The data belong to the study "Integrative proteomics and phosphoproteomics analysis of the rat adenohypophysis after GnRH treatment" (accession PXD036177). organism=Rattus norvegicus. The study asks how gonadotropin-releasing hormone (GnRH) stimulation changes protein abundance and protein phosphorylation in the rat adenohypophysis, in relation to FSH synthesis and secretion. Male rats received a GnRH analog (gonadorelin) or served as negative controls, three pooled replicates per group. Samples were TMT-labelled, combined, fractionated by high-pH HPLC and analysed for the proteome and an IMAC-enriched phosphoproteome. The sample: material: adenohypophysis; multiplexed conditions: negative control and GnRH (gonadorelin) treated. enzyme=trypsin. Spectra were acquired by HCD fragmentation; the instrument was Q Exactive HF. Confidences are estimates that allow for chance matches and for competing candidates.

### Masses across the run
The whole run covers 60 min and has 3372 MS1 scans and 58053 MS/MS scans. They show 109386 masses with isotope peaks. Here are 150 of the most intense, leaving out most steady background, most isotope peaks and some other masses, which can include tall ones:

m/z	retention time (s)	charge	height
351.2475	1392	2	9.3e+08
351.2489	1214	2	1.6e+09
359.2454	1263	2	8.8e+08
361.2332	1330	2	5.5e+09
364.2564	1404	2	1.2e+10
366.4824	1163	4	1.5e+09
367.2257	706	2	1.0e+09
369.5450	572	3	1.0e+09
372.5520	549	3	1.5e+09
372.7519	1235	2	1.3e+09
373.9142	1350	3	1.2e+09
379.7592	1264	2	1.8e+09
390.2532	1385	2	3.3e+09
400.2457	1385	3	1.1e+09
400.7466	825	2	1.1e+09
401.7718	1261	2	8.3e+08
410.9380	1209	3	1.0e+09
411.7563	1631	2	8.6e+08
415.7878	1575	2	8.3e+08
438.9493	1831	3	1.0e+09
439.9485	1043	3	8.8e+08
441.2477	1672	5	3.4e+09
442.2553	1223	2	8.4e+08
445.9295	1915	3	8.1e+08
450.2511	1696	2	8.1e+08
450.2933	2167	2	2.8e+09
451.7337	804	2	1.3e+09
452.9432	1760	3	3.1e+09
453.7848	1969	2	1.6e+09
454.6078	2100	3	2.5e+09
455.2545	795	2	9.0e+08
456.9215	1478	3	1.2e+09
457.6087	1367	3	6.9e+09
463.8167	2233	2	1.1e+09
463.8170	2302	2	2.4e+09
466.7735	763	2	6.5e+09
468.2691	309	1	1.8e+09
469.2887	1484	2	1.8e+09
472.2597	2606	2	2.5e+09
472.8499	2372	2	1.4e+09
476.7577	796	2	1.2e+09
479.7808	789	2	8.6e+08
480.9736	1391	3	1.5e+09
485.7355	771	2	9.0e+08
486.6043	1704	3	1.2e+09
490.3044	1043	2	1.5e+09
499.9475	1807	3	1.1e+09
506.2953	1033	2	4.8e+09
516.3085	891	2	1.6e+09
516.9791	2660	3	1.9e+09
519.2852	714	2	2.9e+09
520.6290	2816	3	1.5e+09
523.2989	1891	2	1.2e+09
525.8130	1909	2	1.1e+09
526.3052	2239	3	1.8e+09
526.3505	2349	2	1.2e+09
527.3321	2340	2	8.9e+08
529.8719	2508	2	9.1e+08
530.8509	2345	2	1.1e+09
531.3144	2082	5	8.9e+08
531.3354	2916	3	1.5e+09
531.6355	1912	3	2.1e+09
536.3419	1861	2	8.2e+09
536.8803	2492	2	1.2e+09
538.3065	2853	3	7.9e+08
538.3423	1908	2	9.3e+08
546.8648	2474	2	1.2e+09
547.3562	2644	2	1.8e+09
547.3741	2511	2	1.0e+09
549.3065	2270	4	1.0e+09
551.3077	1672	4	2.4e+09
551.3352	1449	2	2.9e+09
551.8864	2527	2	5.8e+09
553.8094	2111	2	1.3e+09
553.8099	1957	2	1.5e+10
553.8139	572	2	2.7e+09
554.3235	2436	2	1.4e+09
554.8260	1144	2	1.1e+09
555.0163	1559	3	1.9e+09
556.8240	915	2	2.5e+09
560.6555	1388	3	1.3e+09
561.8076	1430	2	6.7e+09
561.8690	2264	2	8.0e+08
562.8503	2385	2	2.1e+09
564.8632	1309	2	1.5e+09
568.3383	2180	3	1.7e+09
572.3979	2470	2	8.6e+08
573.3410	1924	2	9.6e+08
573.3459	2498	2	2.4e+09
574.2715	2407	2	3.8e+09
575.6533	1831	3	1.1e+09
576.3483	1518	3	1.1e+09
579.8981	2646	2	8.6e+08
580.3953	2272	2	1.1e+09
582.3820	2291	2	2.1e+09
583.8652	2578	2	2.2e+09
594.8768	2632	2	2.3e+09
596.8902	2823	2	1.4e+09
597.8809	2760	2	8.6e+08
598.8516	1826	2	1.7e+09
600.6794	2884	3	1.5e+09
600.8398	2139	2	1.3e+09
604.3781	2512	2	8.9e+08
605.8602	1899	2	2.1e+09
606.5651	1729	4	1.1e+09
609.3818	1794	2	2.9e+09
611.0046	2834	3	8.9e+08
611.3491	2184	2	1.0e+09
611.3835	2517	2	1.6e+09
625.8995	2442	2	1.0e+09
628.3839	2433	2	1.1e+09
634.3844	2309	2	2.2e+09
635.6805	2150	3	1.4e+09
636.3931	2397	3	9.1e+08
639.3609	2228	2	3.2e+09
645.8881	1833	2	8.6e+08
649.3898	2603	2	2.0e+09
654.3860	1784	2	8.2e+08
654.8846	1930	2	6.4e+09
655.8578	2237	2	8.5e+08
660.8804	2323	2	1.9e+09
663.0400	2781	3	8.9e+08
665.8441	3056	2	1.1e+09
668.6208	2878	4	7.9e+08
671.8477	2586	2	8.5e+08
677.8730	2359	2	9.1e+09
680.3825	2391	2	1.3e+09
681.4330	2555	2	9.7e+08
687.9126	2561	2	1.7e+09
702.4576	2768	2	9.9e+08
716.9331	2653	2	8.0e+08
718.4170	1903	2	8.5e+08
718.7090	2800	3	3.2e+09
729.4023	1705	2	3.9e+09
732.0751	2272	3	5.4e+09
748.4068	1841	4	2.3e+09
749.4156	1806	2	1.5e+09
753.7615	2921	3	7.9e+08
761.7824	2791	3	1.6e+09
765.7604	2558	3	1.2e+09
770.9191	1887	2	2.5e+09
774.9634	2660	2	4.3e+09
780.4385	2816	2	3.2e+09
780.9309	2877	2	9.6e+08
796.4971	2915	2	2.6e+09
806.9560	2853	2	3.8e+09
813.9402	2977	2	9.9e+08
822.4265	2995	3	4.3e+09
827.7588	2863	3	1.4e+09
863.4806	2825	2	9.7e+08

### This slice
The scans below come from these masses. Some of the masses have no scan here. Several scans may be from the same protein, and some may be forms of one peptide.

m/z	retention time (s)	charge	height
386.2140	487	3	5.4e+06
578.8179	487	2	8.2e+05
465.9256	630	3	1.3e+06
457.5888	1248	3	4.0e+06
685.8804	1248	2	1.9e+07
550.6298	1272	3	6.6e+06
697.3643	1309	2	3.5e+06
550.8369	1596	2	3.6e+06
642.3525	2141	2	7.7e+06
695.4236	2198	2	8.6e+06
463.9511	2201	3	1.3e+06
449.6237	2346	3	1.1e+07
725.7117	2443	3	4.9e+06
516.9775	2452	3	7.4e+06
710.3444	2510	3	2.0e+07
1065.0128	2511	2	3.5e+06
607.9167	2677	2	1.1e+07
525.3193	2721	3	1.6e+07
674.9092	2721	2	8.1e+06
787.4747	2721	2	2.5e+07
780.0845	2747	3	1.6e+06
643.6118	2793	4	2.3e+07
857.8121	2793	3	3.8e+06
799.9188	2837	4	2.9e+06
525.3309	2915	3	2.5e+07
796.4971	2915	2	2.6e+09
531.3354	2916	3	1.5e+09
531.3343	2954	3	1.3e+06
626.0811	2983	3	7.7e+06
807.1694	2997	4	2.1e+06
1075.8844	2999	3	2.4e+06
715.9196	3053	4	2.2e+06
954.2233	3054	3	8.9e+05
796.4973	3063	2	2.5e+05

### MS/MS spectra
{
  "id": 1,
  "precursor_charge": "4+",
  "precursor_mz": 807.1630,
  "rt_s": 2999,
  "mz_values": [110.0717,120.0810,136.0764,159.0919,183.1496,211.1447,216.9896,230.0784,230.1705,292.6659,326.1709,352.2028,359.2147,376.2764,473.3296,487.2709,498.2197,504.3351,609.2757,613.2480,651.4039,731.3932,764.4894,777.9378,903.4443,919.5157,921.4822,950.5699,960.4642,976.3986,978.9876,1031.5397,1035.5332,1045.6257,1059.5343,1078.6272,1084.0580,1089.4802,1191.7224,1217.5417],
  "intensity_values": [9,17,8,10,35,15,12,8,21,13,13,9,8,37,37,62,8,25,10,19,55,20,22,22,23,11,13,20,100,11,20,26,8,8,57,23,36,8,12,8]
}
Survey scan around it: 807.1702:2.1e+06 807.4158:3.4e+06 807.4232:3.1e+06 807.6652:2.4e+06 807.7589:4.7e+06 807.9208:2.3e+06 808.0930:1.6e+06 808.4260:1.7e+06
Peptide: (+229.16)-EQPFGDGVPLDGDDPEHIQWIFQK(+229.16), confident, 99%
Interpreted peaks:
110.07  immonium H
120.08  immonium F
159.09  immonium W
183.15  PL-CO internal
211.14  PL internal
230.08  GDG internal
230.17  intact tag
326.17  PLD internal
359.21  b1
376.28  y1
487.27  b2
498.22  PLDGD internal
504.34  y2
613.25  PLDGDD internal
651.40  y3
731.39  b4
764.49  y4
777.94  y10^2
903.44  b6
921.48  y13^2
950.57  y5
960.46  b7
978.99  y14^2
1031.54  a8
1035.53  y15^2
1059.53  b8
1078.63  y6
1084.06  y16^2
1191.72  y7

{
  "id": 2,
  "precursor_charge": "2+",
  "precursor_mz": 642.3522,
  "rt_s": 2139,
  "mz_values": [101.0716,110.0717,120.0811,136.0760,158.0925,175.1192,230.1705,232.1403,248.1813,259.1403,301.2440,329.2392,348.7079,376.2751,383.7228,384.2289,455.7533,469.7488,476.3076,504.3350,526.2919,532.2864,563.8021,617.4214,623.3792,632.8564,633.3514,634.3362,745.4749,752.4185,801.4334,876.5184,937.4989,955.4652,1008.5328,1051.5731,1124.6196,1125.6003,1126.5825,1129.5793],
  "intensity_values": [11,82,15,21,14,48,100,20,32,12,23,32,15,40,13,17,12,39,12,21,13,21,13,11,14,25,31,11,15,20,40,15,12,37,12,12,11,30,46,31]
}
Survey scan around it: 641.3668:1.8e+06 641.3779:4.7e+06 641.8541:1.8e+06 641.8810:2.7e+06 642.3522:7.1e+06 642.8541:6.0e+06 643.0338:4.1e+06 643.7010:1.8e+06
Peptide: (+229.16)-VFFEQGATR, confident, 99%
Interpreted peaks:
101.07  immonium Q
120.08  immonium F
158.09  y1-NH3
175.12  y1
230.17  intact tag
259.14  y2-NH3
301.24  a1
329.24  b1
476.31  b2
532.29  y5
623.38  b3
633.35  precursor-H2O^2
752.42  b4
937.50  b6
955.47  y8
1008.53  b7

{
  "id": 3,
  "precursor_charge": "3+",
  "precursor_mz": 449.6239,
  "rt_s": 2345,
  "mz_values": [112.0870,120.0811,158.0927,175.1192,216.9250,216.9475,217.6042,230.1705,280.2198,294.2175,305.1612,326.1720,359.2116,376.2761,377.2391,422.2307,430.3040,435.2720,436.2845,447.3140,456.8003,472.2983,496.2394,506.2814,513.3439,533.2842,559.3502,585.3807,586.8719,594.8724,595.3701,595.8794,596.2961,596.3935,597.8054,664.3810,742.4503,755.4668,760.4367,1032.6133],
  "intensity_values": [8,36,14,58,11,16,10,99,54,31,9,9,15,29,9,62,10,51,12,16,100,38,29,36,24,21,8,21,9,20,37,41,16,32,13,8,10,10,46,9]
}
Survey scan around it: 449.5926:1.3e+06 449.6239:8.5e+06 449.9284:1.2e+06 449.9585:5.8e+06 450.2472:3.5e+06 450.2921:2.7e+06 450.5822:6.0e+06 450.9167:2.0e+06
Peptide: (+229.16)-K(+229.16)PLDLFR, fairly confident, 95%
Interpreted peaks:
112.09  immonium R-NH3
120.08  immonium F
158.09  y1-NH3
175.12  y1
230.17  intact tag
294.22  b1^2
305.16  y2-NH3
326.17  PLD internal
435.27  y3
456.80  b4^2
513.34  b5^2
586.87  b6^2
760.44  y6

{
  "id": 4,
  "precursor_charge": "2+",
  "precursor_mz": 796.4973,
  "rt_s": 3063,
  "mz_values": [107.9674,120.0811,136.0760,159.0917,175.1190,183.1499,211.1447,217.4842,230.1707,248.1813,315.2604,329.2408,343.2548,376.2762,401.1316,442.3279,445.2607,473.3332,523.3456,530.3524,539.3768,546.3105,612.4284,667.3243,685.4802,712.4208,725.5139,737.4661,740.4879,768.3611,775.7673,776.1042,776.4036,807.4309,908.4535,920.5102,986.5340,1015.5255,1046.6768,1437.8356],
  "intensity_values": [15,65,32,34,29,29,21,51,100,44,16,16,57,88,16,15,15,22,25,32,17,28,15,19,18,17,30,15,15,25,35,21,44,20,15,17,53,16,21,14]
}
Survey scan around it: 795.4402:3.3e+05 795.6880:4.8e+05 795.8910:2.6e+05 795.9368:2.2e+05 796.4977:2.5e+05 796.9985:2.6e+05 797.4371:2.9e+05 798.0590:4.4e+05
Peptide: (+229.16)-SQTPLVTLFK(+229.16), confident, 99%
Interpreted peaks:
120.08  immonium F
230.17  intact tag
376.28  y1
445.26  b2
523.35  y2
546.31  b3
737.47  y4
1046.68  y7

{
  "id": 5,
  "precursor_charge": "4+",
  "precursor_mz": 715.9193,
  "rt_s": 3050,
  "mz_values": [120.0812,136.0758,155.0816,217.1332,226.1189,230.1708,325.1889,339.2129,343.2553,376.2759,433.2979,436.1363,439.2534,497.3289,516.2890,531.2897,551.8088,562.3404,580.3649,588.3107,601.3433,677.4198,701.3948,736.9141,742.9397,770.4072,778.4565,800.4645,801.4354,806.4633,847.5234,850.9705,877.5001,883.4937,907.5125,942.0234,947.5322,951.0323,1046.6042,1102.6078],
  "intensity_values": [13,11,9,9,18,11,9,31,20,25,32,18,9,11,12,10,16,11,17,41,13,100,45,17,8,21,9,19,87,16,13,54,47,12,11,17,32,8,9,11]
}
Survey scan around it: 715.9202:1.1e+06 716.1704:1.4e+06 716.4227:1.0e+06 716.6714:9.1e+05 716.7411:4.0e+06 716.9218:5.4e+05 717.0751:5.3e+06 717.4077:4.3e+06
Peptide: (+229.16)-K(+229.16)IPC(+57.02)DVTEAEVISLGLPFGK(+229.16), confident, 99%
Interpreted peaks:
120.08  immonium F
230.17  intact tag
339.21  y4^2
376.28  y1
433.30  y2
580.36  y3
677.42  y4
701.39  b8^2
736.91  b9^2
801.44  b10^2
847.52  y6
850.97  b11^2
907.51  b12^2
942.02  b13-H2O^2
951.03  b13^2

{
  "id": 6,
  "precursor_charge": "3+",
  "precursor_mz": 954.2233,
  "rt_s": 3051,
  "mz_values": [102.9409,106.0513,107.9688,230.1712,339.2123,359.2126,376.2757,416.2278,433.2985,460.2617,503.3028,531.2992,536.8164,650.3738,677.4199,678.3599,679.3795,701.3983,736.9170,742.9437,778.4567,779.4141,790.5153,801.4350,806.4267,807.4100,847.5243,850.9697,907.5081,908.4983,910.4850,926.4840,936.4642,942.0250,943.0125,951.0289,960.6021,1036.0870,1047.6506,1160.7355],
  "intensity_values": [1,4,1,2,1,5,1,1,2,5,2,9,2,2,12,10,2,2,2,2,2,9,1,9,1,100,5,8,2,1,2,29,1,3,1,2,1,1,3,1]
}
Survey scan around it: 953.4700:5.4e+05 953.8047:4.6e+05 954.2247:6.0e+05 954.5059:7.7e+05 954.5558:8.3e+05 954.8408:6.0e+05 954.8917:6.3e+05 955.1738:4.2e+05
The same neutral mass as scan 5, at another charge and at about the same time. Shared peaks include scan 5's b11^2, b12^2, b13^2, y1, y2, y4, y4^2 and y6.
Peptide: (+229.16)-K(+229.16)IPC(+57.02)DVTEAEVISLGLPFGK(+229.16), confident, 99%
Interpreted peaks:
230.17  intact tag
339.21  y4^2
376.28  y1
433.30  y2
536.82  b5^2
677.42  y4
701.40  b8^2
736.92  b9^2
790.52  y5
801.44  b10^2
847.52  y6
850.97  b11^2
907.51  b12^2
942.03  b13-H2O^2
951.03  b13^2
960.60  y7
1036.09  b15^2
1047.65  y8
1160.74  y9

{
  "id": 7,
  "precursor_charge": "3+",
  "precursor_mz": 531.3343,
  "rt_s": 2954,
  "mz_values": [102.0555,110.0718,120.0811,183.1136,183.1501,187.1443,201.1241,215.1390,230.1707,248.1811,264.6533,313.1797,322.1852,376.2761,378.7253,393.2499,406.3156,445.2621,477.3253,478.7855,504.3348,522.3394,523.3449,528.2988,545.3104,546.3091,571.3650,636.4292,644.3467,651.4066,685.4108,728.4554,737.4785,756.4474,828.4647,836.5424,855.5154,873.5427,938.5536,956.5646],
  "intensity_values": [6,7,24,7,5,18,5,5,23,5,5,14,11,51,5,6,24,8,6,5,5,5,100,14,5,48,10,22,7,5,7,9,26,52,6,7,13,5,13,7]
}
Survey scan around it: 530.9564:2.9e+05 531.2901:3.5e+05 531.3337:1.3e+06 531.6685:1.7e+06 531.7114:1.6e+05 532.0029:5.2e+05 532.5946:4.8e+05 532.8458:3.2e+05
Same neutral mass as scan 4, in a different charge state, but 2 min earlier. Shared peaks include that scan's b2, b3, y1, y2 and y4.
Peptide: (+229.16)-SQTPLVTLFK(+229.16), confident, 99%
Interpreted peaks:
120.08  immonium F
183.11  VT-H2O internal
187.14  TL-CO internal
201.12  VT internal
215.14  TL internal
230.17  intact tag
376.28  y1
445.26  b2
523.34  y2
528.30  b3-H2O
546.31  b3
636.43  y3
728.46  a5
737.48  y4
756.45  b5
836.54  y5
855.52  b6
938.55  b7-H2O
956.56  b7

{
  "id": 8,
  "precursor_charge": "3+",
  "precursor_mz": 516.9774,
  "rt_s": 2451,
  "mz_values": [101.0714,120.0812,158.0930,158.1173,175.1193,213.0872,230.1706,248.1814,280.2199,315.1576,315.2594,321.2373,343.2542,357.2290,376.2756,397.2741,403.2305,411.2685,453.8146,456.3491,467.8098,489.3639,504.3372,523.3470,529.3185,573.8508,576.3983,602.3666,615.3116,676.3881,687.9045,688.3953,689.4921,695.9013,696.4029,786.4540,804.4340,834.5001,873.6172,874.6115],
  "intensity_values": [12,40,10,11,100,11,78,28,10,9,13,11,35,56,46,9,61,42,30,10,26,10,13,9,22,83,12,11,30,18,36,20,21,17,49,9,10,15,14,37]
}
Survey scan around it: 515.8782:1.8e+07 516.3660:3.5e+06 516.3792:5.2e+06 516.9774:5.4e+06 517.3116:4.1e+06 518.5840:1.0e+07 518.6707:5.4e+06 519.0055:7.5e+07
Peptide: (+229.16)-K(+229.16)FSIPDLDR, confident, 99%
Interpreted peaks:
120.08  immonium F
158.09  y1-NH3
175.12  y1
230.17  intact tag
403.23  y3
411.27  b3^2
467.81  b4^2
573.85  b6^2
615.31  y5
687.90  b8^2

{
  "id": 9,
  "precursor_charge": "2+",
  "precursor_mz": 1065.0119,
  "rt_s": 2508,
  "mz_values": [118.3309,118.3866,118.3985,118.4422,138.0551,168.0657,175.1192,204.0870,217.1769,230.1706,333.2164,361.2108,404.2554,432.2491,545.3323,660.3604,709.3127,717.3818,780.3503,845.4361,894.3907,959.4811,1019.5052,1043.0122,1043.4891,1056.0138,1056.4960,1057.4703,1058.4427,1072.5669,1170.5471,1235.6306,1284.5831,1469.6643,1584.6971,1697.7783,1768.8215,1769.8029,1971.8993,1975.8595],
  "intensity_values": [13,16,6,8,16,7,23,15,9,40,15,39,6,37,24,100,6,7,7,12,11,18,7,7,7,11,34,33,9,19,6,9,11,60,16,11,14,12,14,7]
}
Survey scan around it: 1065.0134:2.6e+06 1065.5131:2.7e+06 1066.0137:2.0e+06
Peptide: (+229.16)-MALDGQNIYNAC(+57.02)C(+57.02)TLR, confident, 99%
Interpreted peaks:
175.12  y1
230.17  intact tag
333.22  a1
361.21  b1
404.26  a2
432.25  b2
545.33  b3
660.36  b4
709.31  y5
717.38  b5
780.35  y6
845.44  b6
894.39  y7
959.48  b7
1056.01  precursor-H2O^2
1056.50  precursor-NH3^2
1072.57  b8
1170.55  y9
1235.63  b9
1284.58  y10
1469.66  y12
1584.70  y13
1697.78  y14
1768.82  y15

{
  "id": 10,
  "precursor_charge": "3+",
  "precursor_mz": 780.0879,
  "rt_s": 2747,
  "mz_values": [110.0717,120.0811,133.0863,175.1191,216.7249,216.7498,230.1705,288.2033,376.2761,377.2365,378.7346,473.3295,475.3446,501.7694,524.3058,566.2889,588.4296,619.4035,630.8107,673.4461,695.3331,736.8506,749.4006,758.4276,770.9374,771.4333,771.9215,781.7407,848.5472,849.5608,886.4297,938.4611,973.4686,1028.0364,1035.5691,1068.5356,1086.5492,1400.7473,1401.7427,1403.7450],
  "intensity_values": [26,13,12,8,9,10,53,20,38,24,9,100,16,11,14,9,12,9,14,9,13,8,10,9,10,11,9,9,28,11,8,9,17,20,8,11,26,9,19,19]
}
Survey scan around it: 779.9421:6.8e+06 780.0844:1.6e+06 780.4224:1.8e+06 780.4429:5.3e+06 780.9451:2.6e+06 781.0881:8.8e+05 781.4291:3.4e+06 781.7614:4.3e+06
Peptide: (+229.16)-IIYHMDEEETPYLVK(+229.16), confident, 99%
Interpreted peaks:
110.07  immonium H
230.17  intact tag
376.28  y1
378.73  b4^2
475.34  y2
501.77  b6^2
566.29  b7^2
588.43  y3
619.40  b3
630.81  b8^2
695.33  b9^2
736.85  b10-H2O^2
848.55  y5
Further peaks fit a co-eluting peptide: (+229.16)-FFC(+57.02)TTSIPK(+229.16) (2+), giving y2 473.33, b2 524.31, y4 673.45, b5 886.43, b6 973.47, y7 1035.57, b7 1086.55

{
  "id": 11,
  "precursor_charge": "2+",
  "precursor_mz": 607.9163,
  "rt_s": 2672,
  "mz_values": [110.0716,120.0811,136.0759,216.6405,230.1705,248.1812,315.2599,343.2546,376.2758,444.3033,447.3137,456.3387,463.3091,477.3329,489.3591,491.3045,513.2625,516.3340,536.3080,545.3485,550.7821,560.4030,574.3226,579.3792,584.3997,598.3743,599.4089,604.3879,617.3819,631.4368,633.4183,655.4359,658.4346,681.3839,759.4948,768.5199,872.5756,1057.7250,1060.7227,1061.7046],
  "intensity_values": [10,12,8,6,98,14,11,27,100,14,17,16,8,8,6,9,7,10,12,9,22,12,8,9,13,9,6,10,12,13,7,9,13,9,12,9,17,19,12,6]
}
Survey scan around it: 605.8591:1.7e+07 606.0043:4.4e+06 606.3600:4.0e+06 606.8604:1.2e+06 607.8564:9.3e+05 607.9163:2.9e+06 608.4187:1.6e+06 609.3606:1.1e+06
Peptide: (+229.16)-LLQAIAK(+229.16), fairly confident, 90%
Interpreted peaks:
230.17  intact tag
315.26  a1
343.25  b1
376.28  y1
447.31  y2
456.34  b2
560.40  y3
584.40  b3
599.41  precursor-NH3^2
631.44  y4
655.44  b4
759.49  y5
768.52  b5
872.58  y6

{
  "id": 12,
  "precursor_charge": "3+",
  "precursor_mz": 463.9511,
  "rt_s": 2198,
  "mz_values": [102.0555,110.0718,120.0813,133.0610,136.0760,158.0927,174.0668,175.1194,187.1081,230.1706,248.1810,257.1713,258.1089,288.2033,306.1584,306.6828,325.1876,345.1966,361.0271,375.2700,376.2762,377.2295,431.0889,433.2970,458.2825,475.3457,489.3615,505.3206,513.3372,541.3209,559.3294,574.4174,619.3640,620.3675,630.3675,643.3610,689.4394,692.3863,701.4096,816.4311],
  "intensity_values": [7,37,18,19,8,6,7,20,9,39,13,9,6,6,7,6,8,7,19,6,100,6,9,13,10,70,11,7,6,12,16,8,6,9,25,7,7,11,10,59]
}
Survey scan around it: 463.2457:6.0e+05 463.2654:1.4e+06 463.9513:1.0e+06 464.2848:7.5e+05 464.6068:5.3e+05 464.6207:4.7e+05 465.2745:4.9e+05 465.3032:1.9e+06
Peptide: (+229.16)-DLTAADVVK(+229.16), confident, 99%
Interpreted peaks:
230.17  intact tag
258.11  AAD internal
345.20  b1
376.28  y1
458.28  b2
475.35  y2
541.32  b3-H2O
559.33  b3
574.42  y3
630.37  b4
689.44  y4
701.41  b5
816.43  b6

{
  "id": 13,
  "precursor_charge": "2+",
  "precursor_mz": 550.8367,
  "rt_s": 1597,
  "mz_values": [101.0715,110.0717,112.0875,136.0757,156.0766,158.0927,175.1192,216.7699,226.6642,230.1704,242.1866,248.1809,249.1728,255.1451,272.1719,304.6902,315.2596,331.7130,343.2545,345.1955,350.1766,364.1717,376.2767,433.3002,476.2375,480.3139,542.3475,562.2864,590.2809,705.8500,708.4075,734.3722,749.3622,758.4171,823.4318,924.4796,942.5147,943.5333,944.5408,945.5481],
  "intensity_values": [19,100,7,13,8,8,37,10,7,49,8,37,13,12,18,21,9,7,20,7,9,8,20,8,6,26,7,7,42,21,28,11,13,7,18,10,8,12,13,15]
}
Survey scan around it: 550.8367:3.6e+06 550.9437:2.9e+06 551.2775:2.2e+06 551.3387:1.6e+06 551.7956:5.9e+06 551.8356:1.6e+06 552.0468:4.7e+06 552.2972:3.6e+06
Peptide: (+229.16)-LQAISSPR, confident, 99%
Interpreted peaks:
101.07  immonium Q
112.09  immonium R-NH3
158.09  y1-NH3
175.12  y1
230.17  intact tag
255.15  y2-NH3
272.17  y2
315.26  a1
343.25  b1
542.35  b3
758.42  y7

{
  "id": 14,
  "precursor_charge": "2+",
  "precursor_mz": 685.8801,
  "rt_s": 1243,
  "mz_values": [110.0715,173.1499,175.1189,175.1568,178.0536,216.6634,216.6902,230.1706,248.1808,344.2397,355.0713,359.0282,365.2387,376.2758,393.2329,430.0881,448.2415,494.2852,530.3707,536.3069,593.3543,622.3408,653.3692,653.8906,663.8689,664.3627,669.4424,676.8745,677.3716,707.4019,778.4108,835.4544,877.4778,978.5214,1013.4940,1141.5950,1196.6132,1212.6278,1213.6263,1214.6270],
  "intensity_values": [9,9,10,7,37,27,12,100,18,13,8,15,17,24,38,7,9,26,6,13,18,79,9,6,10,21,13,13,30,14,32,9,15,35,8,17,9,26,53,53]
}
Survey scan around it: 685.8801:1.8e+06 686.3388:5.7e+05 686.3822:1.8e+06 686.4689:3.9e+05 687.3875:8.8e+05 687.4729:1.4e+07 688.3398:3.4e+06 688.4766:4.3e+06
Peptide: (+229.16)-YTVNQC(+57.02)K(+229.16), confident, 99%
Interpreted peaks:
230.17  intact tag
365.24  a1
376.28  y1
393.23  b1
494.29  b2
536.31  y2
593.35  b3
664.36  y3
676.87  precursor-H2O^2
677.37  precursor-NH3^2
707.40  b4
778.41  y4
835.45  b5
877.48  y5
978.52  y6

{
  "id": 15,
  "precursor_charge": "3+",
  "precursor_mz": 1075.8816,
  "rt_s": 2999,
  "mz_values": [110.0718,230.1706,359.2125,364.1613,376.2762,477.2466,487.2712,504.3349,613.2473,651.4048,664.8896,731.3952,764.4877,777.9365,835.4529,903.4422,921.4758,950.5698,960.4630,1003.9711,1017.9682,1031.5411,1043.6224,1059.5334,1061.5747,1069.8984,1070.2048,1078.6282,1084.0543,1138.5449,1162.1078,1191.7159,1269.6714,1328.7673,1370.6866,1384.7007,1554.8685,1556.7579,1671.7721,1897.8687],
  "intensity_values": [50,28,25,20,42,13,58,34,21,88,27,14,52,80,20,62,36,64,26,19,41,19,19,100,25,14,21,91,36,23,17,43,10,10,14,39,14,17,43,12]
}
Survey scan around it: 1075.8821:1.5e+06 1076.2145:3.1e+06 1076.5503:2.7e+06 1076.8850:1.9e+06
The same neutral mass as scan 1, at another charge and at about the same time. The peaks in common include that scan's y3, y4, y5, y6, y7, y10^2, y13^2 and y16^2.
Peptide: (+229.16)-EQPFGDGVPLDGDDPEHIQWIFQK(+229.16), confident, 99%
Interpreted peaks:
110.07  immonium H
230.17  intact tag
359.21  b1
364.16  PEH internal
376.28  y1
477.25  PEHI internal
487.27  b2
504.33  y2
613.25  PLDGDD internal
651.40  y3
664.89  y8^2
731.40  b4
764.49  y4
777.94  y10^2
835.45  y11^2
903.44  b6
921.48  y13^2
950.57  y5
960.46  b7
1017.97  b17^2
1031.54  a8
1059.53  b8
1070.20  precursor-NH3^3
1078.63  y6
1084.05  y16^2
1138.54  b19^2
1162.11  y18^2
1191.72  y7
1269.67  b10
1328.77  y8
1384.70  b11
1554.87  y10
1556.76  b13
1671.77  b14
1897.87  b16

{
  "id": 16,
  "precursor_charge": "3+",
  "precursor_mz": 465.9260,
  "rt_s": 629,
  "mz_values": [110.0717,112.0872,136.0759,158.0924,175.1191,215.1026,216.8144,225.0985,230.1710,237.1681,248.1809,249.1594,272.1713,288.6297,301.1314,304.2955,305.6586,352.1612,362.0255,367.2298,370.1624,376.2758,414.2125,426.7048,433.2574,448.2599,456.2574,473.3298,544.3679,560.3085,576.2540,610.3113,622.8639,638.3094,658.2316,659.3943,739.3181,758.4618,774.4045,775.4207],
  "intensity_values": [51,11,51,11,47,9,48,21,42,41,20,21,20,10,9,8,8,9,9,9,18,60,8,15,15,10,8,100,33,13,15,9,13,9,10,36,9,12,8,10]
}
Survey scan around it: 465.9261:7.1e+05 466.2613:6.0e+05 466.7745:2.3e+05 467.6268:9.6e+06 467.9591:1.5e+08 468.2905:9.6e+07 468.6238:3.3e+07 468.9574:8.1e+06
Peptide: IYHSHVDAPK(+229.16), confident, 99%
Interpreted peaks:
110.07  immonium H
136.08  immonium Y
215.10  VD internal
225.10  HS internal
230.17  intact tag
237.17  y2^2
249.16  a2
301.13  YH internal
352.16  HVD internal
376.28  y1
414.21  b3
426.70  b7^2
448.26  y6^2
473.33  y2
544.37  y3
560.31  y8^2
610.31  a5
638.31  b5
659.39  y4
758.46  y5

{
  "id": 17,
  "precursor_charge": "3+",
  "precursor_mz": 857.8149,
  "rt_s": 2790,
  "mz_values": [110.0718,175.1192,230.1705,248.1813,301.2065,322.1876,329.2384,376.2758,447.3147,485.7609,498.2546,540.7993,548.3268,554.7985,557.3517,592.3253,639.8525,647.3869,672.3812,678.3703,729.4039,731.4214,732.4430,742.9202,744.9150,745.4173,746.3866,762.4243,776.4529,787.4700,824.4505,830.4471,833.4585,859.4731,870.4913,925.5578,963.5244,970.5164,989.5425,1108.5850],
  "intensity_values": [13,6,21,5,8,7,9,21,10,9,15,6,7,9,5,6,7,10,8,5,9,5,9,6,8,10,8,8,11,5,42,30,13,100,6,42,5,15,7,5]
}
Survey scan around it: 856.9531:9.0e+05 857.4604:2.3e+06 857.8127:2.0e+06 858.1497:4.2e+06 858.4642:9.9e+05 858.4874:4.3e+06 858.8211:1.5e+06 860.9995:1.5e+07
Peptide: (+229.16)-AEEEHLGILGPLIHADVGDK(+229.16), confident, 99%
Interpreted peaks:
110.07  immonium H
230.17  intact tag
301.21  b1
322.19  IHA internal
376.28  y1
485.76  y7^2
498.25  b7^2
548.33  y3
554.80  b8^2
639.85  b10^2
647.39  y4
744.92  b12^2
745.42  b12^2+i
762.42  y5
833.46  y6
970.52  y7
1108.59  b8

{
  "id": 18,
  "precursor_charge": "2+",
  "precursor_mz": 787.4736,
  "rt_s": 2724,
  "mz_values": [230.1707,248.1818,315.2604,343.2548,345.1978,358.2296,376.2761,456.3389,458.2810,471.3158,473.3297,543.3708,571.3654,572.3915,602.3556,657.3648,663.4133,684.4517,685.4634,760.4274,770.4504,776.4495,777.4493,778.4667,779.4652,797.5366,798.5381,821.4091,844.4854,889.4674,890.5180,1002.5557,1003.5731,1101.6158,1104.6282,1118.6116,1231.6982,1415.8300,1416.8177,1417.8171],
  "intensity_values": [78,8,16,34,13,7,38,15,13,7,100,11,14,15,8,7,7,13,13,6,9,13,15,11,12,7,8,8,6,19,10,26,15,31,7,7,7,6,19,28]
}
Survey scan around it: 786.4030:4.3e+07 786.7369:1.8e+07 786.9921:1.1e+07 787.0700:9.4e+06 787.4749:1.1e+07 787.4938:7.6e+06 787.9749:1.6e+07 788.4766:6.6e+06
Peptide: (+229.16)-ILSC(+57.02)GELVPK(+229.16), confident, 99%
Interpreted peaks:
230.17  intact tag
315.26  a1
343.25  b1
376.28  y1
456.34  b2
473.33  y2
543.37  b3
760.43  b5
778.47  precursor-H2O^2
889.47  b6
1002.56  b7
1101.62  b8
1118.61  y8
1231.70  y9
Further peaks fit a co-eluting peptide: (+229.16)-DILLISQNAK(+229.16) (2+), giving b2 458.28, b3 571.37, b4 684.45, y5 776.45, b5 797.54

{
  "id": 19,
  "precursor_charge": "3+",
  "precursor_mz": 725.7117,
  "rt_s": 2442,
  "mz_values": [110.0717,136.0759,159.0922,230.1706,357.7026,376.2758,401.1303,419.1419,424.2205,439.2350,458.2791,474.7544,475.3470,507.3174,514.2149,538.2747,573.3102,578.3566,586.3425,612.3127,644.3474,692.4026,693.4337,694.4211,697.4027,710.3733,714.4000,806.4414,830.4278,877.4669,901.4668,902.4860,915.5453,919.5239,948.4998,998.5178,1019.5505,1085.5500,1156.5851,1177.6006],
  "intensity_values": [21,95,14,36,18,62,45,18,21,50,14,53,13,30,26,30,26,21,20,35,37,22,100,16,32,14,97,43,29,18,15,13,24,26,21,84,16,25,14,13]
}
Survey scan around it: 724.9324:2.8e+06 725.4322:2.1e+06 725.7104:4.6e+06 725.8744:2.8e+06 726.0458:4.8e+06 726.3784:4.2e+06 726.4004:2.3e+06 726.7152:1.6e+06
Peptide: (+229.16)-DLGAQYAAASPAWAAAQQR, confident, 99%
Interpreted peaks:
136.08  immonium Y
159.09  immonium W
230.17  intact tag
458.28  b2
573.31  y5
586.34  b4
644.35  y6
714.40  b5
830.43  y7
877.47  b6
901.47  y8
948.50  b7
998.52  y9
1085.55  y10
1156.59  y11
1177.60  b10

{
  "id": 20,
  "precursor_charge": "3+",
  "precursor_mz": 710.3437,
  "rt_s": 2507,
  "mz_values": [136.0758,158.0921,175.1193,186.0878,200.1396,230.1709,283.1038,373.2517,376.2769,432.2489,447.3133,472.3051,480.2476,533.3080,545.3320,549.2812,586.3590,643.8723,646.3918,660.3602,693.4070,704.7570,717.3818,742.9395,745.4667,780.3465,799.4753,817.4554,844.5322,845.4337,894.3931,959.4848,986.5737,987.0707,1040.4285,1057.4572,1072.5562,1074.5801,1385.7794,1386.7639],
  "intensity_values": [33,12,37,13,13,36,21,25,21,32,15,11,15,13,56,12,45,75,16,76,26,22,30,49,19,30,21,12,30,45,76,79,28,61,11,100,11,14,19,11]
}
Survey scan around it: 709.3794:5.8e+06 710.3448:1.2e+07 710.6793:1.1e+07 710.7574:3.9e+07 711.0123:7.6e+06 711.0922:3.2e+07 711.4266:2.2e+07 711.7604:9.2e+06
Same neutral mass as scan 9, at another charge and at about the same time. Recurring here: scan 9's b3, b4, b5, b6, b7, y1, y6 and y7.
Peptide: (+229.16)-MALDGQNIYNAC(+57.02)C(+57.02)TLR, confident, 99%
Interpreted peaks:
136.08  immonium Y
158.09  y1-NH3
175.12  y1
186.09  GQ internal
230.17  intact tag
432.25  b2
545.33  b3
549.28  y4
660.36  b4
717.38  b5
780.35  y6
845.43  b6
894.39  y7
959.48  b7
1040.43  y8-NH3
1057.46  y8

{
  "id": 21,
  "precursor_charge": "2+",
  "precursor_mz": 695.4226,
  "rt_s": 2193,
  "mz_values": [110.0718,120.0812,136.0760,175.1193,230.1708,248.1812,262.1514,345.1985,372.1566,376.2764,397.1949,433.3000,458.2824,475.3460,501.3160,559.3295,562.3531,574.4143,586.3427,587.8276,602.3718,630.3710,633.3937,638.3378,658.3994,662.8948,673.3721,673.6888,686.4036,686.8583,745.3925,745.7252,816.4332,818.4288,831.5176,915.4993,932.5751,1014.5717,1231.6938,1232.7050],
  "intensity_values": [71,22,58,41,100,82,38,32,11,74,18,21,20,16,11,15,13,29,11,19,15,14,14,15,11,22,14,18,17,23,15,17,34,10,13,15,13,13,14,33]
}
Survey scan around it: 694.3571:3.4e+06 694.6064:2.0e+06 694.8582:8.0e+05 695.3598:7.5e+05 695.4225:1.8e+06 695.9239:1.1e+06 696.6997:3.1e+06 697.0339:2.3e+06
Same neutral mass as scan 12, at another charge and at about the same time. Shared peaks include that scan's b1, b2, b3, b4, b6, y1, y2 and y3.
Peptide: (+229.16)-DLTAADVVK(+229.16), confident, 99%
Interpreted peaks:
230.17  intact tag
345.20  b1
376.28  y1
458.28  b2
475.35  y2
559.33  b3
574.41  y3
602.37  a4
630.37  b4
816.43  b6
831.52  y6
915.50  b7
1014.57  b8

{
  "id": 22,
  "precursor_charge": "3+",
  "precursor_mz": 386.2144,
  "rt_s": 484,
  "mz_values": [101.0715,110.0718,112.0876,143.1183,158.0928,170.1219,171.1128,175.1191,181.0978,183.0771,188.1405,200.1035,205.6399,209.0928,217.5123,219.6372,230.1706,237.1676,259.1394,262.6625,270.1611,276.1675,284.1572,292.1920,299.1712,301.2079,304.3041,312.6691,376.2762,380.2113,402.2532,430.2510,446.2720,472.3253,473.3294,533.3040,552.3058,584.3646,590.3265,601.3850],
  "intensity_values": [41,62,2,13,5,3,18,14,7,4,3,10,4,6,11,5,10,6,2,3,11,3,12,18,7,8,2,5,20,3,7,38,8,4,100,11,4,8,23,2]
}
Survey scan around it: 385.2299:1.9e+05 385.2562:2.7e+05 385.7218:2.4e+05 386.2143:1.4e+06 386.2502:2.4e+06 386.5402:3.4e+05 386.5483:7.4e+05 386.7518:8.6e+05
Peptide: (+229.16)-AEHGSGLTR, confident, 99%
Interpreted peaks:
110.07  immonium H
112.09  immonium R-NH3
158.09  y1-NH3
175.12  y1
230.17  intact tag
259.14  y2-NH3
276.17  y2
284.16  b3^2
301.21  b1
312.67  b4^2
380.21  precursor-H2O^3
402.25  a2
430.25  b2
446.27  y4
533.30  y5
590.33  y6

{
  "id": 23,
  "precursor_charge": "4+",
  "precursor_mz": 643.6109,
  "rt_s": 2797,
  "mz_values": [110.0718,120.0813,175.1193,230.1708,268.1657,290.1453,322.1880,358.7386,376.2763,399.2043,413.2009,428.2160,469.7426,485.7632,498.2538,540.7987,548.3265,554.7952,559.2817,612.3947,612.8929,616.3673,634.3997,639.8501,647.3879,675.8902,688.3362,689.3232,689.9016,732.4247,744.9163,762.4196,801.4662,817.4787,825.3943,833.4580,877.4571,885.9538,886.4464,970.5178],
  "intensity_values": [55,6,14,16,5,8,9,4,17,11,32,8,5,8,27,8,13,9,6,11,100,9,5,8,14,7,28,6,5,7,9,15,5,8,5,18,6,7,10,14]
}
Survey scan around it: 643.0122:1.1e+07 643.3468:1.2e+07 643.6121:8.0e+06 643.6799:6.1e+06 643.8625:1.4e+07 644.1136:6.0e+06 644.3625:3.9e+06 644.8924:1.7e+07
Same neutral mass as scan 17, in a different charge state and at about the same time. Shared peaks include scan 17's b12^2, y1, y3, y4, y5, y6, y7 and y7^2.
Peptide: (+229.16)-AEEEHLGILGPLIHADVGDK(+229.16), confident, 99%
Interpreted peaks:
110.07  immonium H
230.17  intact tag
268.17  LGP internal
322.19  IHA internal
376.28  y1
413.20  b5^2
469.74  b6^2
485.76  y7^2
498.25  b7^2
548.33  y3
554.80  b8^2
639.85  b10^2
647.39  y4
675.89  y11^2
688.34  b4
732.42  y12^2
744.92  b12^2
762.42  y5
801.47  b13^2
817.48  y14^2
825.39  b5
833.46  y6
970.52  y7

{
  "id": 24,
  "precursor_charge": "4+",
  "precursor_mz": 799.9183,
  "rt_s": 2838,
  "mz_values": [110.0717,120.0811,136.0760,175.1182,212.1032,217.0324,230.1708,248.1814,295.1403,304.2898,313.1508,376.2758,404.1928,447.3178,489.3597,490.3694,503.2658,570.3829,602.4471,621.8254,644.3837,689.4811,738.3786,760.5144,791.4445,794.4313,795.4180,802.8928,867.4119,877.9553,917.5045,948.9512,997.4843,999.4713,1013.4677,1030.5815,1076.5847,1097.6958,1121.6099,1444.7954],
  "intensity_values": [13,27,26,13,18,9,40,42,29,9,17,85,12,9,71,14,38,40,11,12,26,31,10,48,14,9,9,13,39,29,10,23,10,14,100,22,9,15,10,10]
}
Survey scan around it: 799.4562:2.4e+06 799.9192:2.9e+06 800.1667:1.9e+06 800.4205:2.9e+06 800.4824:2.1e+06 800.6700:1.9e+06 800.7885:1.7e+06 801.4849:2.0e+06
Peptide: (+229.16)-AAYDREESPNLEEYEPNTVASLLK(+229.16), fairly confident, 90%
Interpreted peaks:
136.08  immonium Y
212.10  PN internal
230.17  intact tag
295.14  PNT-H2O internal
313.15  PNT internal
376.28  y1
489.36  y2
602.45  y3
689.48  y4
738.38  b11^2
760.51  y5
795.42  precursor-H2O^4
802.89  b12^2
867.41  b13^2
948.95  b14^2
1013.47  b15^2

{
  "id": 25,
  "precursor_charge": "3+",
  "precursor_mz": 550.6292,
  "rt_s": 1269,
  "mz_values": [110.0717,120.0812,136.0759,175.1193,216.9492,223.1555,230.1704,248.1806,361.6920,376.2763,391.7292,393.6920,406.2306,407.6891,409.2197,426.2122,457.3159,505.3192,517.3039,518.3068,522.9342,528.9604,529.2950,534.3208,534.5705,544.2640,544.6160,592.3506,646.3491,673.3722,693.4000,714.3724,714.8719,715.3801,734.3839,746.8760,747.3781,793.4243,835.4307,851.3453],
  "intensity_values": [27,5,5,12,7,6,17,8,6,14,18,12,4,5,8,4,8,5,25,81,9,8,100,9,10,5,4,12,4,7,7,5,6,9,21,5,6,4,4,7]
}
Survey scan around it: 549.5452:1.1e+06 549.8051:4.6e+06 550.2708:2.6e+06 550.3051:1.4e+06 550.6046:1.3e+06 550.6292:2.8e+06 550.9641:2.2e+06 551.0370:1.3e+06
Peptide: (+229.16)-RYGGFM(+15.99)TSEK(+229.16), fairly confident, 90%
Interpreted peaks:
120.08  immonium F
136.08  immonium Y
230.17  intact tag
376.28  y1
505.32  y2
529.30  precursor-CH4SO^3
544.62  precursor-H2O^3
592.35  y3
646.35  b4-NH3
693.40  y4
793.42  b5-NH3

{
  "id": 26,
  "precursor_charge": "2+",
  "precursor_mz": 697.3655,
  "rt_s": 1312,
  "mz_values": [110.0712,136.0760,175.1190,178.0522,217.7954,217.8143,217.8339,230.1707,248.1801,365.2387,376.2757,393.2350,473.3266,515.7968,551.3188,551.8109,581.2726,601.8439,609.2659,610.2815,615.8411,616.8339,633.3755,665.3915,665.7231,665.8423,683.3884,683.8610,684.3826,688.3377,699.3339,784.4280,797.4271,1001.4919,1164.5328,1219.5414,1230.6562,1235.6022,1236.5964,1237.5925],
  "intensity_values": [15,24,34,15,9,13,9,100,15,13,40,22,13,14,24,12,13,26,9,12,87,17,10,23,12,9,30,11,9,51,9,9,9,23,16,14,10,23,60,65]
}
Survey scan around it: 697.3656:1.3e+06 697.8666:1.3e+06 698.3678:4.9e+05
Peptide: (+229.16)-YGC(+57.02)TSGYK(+229.16), confident, 99%
Interpreted peaks:
136.08  immonium Y
230.17  intact tag
365.24  a1
376.28  y1
393.24  b1
610.28  b3
665.39  y4-H2O
683.39  y4
784.43  y5
1001.49  y7

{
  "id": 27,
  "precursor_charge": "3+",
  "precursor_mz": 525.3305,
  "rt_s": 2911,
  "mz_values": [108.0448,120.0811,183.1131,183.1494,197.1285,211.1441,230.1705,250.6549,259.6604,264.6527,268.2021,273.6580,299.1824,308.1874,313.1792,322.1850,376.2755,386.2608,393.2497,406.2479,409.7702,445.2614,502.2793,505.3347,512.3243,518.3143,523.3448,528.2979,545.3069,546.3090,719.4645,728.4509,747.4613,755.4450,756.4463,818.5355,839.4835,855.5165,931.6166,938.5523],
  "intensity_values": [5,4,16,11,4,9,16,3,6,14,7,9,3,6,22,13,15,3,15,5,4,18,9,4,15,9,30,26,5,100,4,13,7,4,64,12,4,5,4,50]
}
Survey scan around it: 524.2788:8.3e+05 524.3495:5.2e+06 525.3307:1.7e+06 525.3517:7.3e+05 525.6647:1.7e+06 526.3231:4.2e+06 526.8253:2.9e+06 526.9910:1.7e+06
Against scan 4, the neutral mass is about 18.01 Da lighter. Recurring here: that scan's b2, b3, y1 and y2. Moved by the same mass: scan 4's y4 to 719.46.
Peptide: (+229.16)-SQTPLVT(-18.01)LFK(+229.16), fairly confident, 90%
Interpreted peaks:
120.08  immonium F
183.11  VT(-18.01) internal
183.15  PL-CO internal
197.13  T(-18.01)L internal
211.14  PL internal
230.17  intact tag
376.28  y1
393.25  PLVT(-18.01) internal
409.77  y5^2
445.26  b2
505.33  y2-H2O
518.31  a3
523.34  y2
528.30  b3-H2O
546.31  b3
719.46  y4
728.45  a5
756.45  b5
818.54  y5
855.52  b6
931.62  y6
938.55  b7

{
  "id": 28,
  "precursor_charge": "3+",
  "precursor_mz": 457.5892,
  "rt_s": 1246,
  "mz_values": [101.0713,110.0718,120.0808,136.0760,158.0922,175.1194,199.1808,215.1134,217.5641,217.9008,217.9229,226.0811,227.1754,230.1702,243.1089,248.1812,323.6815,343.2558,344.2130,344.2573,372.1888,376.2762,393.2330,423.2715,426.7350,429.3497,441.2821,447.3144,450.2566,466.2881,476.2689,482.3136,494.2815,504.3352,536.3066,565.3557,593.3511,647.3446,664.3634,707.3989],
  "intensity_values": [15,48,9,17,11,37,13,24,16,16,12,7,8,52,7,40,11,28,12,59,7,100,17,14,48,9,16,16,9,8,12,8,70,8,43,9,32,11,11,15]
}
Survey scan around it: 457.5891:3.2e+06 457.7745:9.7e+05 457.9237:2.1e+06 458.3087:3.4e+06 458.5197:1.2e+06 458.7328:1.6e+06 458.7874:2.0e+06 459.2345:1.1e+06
Same neutral mass as scan 14, in a different charge state and at about the same time. The peaks in common include scan 14's b1, b2, b3, b4, y1, y2 and y3.
Peptide: (+229.16)-YTVNQC(+57.02)K(+229.16), confident, 99%
Interpreted peaks:
101.07  immonium Q
136.08  immonium Y
230.17  intact tag
376.28  y1
393.23  b1
466.29  a2
476.27  b2-H2O
494.28  b2
536.31  y2
565.36  a3
593.35  b3
647.34  y3-NH3
664.36  y3
707.40  b4

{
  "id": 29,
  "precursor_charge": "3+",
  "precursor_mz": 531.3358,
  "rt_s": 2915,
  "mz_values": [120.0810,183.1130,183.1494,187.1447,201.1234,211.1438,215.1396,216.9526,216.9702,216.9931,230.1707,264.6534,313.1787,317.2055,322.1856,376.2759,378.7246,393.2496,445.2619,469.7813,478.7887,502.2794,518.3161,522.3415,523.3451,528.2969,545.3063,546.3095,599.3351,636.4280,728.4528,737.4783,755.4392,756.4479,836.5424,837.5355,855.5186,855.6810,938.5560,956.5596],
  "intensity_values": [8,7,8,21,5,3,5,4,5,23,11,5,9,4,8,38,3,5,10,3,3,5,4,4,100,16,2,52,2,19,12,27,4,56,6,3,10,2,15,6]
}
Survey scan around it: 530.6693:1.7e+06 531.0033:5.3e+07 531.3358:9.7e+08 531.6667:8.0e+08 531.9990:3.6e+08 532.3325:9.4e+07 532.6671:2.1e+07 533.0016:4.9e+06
Same precursor as scan 7. Shared peaks include that scan's b5, b6, b7, y1, y2, y3, y4 and y5.
Peptide: (+229.16)-SQTPLVTLFK(+229.16), confident, 99%
Interpreted peaks:
120.08  immonium F
183.11  VT-H2O internal
183.15  PL-CO internal
187.14  TL-CO internal
201.12  VT internal
211.14  PL internal
215.14  TL internal
230.17  intact tag
317.21  b1
376.28  y1
445.26  b2
518.32  a3
523.35  y2
528.30  b3-H2O
546.31  b3
636.43  y3
728.45  a5
737.48  y4
756.45  b5
836.54  y5
855.52  b6
938.56  b7-H2O
956.56  b7

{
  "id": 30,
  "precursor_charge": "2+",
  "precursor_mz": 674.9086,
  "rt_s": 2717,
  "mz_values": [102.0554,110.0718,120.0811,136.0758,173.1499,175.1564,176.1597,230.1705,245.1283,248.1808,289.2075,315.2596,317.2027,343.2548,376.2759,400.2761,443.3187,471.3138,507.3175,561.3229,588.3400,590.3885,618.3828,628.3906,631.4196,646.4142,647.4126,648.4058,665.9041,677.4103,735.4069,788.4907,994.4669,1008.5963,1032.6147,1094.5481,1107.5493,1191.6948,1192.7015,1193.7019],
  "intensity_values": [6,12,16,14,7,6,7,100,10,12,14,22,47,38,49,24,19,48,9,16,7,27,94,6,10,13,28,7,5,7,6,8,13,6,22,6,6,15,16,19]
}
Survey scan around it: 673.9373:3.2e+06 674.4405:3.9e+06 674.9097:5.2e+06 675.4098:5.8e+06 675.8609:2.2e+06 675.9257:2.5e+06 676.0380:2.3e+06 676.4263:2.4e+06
Peptide: (+229.16)-SPFLPAMK(+229.16), confident, 98%
Interpreted peaks:
120.08  immonium F
230.17  intact tag
289.21  a1
317.20  b1
376.28  y1
507.32  y2
561.32  b3
665.90  precursor-H2O^2
788.49  y5
1032.61  y7

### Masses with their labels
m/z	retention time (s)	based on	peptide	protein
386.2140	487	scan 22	(+229.16)-AEHGSGLTR	Ralbp1
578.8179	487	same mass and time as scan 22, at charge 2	(+229.16)-AEHGSGLTR	Ralbp1
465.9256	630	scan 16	IYHSHVDAPK(+229.16)	Cp
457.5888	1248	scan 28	(+229.16)-YTVNQC(+57.02)K(+229.16)	Cp
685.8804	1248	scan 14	(+229.16)-YTVNQC(+57.02)K(+229.16)	Cp
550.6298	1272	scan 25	(+229.16)-RYGGFM(+15.99)TSEK(+229.16)	Pomc
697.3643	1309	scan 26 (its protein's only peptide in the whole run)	(+229.16)-YGC(+57.02)TSGYK(+229.16)	F13b (rests on one peptide)
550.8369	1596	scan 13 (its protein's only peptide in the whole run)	(+229.16)-LQAISSPR	Pltp (rests on one peptide)
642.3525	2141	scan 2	(+229.16)-VFFEQGATR	Cp
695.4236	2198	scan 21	(+229.16)-DLTAADVVK(+229.16)	a variant or close relative of Ralbp1
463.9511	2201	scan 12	(+229.16)-DLTAADVVK(+229.16)	a variant or close relative of Ralbp1
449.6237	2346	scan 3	(+229.16)-K(+229.16)PLDLFR	Arid1b
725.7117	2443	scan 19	(+229.16)-DLGAQYAAASPAWAAAQQR	Arid1b
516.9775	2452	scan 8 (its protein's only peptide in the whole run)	(+229.16)-K(+229.16)FSIPDLDR	Dpcd (rests on one peptide)
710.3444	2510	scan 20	(+229.16)-MALDGQNIYNAC(+57.02)C(+57.02)TLR	Ptbp3
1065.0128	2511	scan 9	(+229.16)-MALDGQNIYNAC(+57.02)C(+57.02)TLR	Ptbp3
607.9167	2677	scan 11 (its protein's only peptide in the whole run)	(+229.16)-LLQAIAK(+229.16)	Slc12a4 (rests on one peptide)
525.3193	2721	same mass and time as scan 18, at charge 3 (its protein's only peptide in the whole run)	(+229.16)-ILSC(+57.02)GELVPK(+229.16)	Ppig (rests on one peptide)
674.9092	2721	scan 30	(+229.16)-SPFLPAMK(+229.16)	Arid1b
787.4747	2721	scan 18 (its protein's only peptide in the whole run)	(+229.16)-ILSC(+57.02)GELVPK(+229.16)	Ppig (rests on one peptide)
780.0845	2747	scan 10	(+229.16)-IIYHMDEEETPYLVK(+229.16)	Dvl1
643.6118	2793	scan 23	(+229.16)-AEEEHLGILGPLIHADVGDK(+229.16)	a variant or close relative of Cp
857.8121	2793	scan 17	(+229.16)-AEEEHLGILGPLIHADVGDK(+229.16)	a variant or close relative of Cp
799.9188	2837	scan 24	(+229.16)-AAYDREESPNLEEYEPNTVASLLK(+229.16)	Ralbp1
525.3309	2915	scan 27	(+229.16)-SQTPLVT(-18.01)LFK(+229.16)	Pomc
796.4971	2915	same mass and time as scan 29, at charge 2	(+229.16)-SQTPLVTLFK(+229.16)	Pomc
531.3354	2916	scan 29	(+229.16)-SQTPLVTLFK(+229.16)	Pomc
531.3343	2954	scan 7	(+229.16)-SQTPLVTLFK(+229.16)	Pomc
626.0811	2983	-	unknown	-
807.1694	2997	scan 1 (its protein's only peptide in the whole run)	(+229.16)-EQPFGDGVPLDGDDPEHIQWIFQK(+229.16)	Uba3 (rests on one peptide)
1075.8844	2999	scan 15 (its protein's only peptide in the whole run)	(+229.16)-EQPFGDGVPLDGDDPEHIQWIFQK(+229.16)	Uba3 (rests on one peptide)
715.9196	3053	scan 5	(+229.16)-K(+229.16)IPC(+57.02)DVTEAEVISLGLPFGK(+229.16)	Ptbp3
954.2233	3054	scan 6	(+229.16)-K(+229.16)IPC(+57.02)DVTEAEVISLGLPFGK(+229.16)	Ptbp3
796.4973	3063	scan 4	(+229.16)-SQTPLVTLFK(+229.16)	Pomc

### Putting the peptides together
- Scans 2, 14, 16, 17, 23 and 28: 4 peptides of Ceruloplasmin (Cp, P13635) or of its close relatives.
- Scans 3, 19 and 30: 3 peptides of AT-rich interaction domain 1B (Arid1b, A0ABK0M6J6). These scans cover residues 554-572, 1212-1218 and 1688-1695 of its 2375 residues.
- Scans 4, 7, 25, 27 and 29: 2 peptides of Pro-opiomelanocortin (Pomc, P01194). These scans cover residues 204-223 of its 235 residues.
- Scans 5, 6, 9 and 20: 2 peptides of Polypyrimidine tract-binding protein 3 (Ptbp3, Q9Z118). These scans cover residues 36-55 and 208-223 of its 523 residues.
- Scans 12, 21, 22 and 24: 3 peptides of RalA-binding protein 1 (Ralbp1, Q62796) or of its close relatives.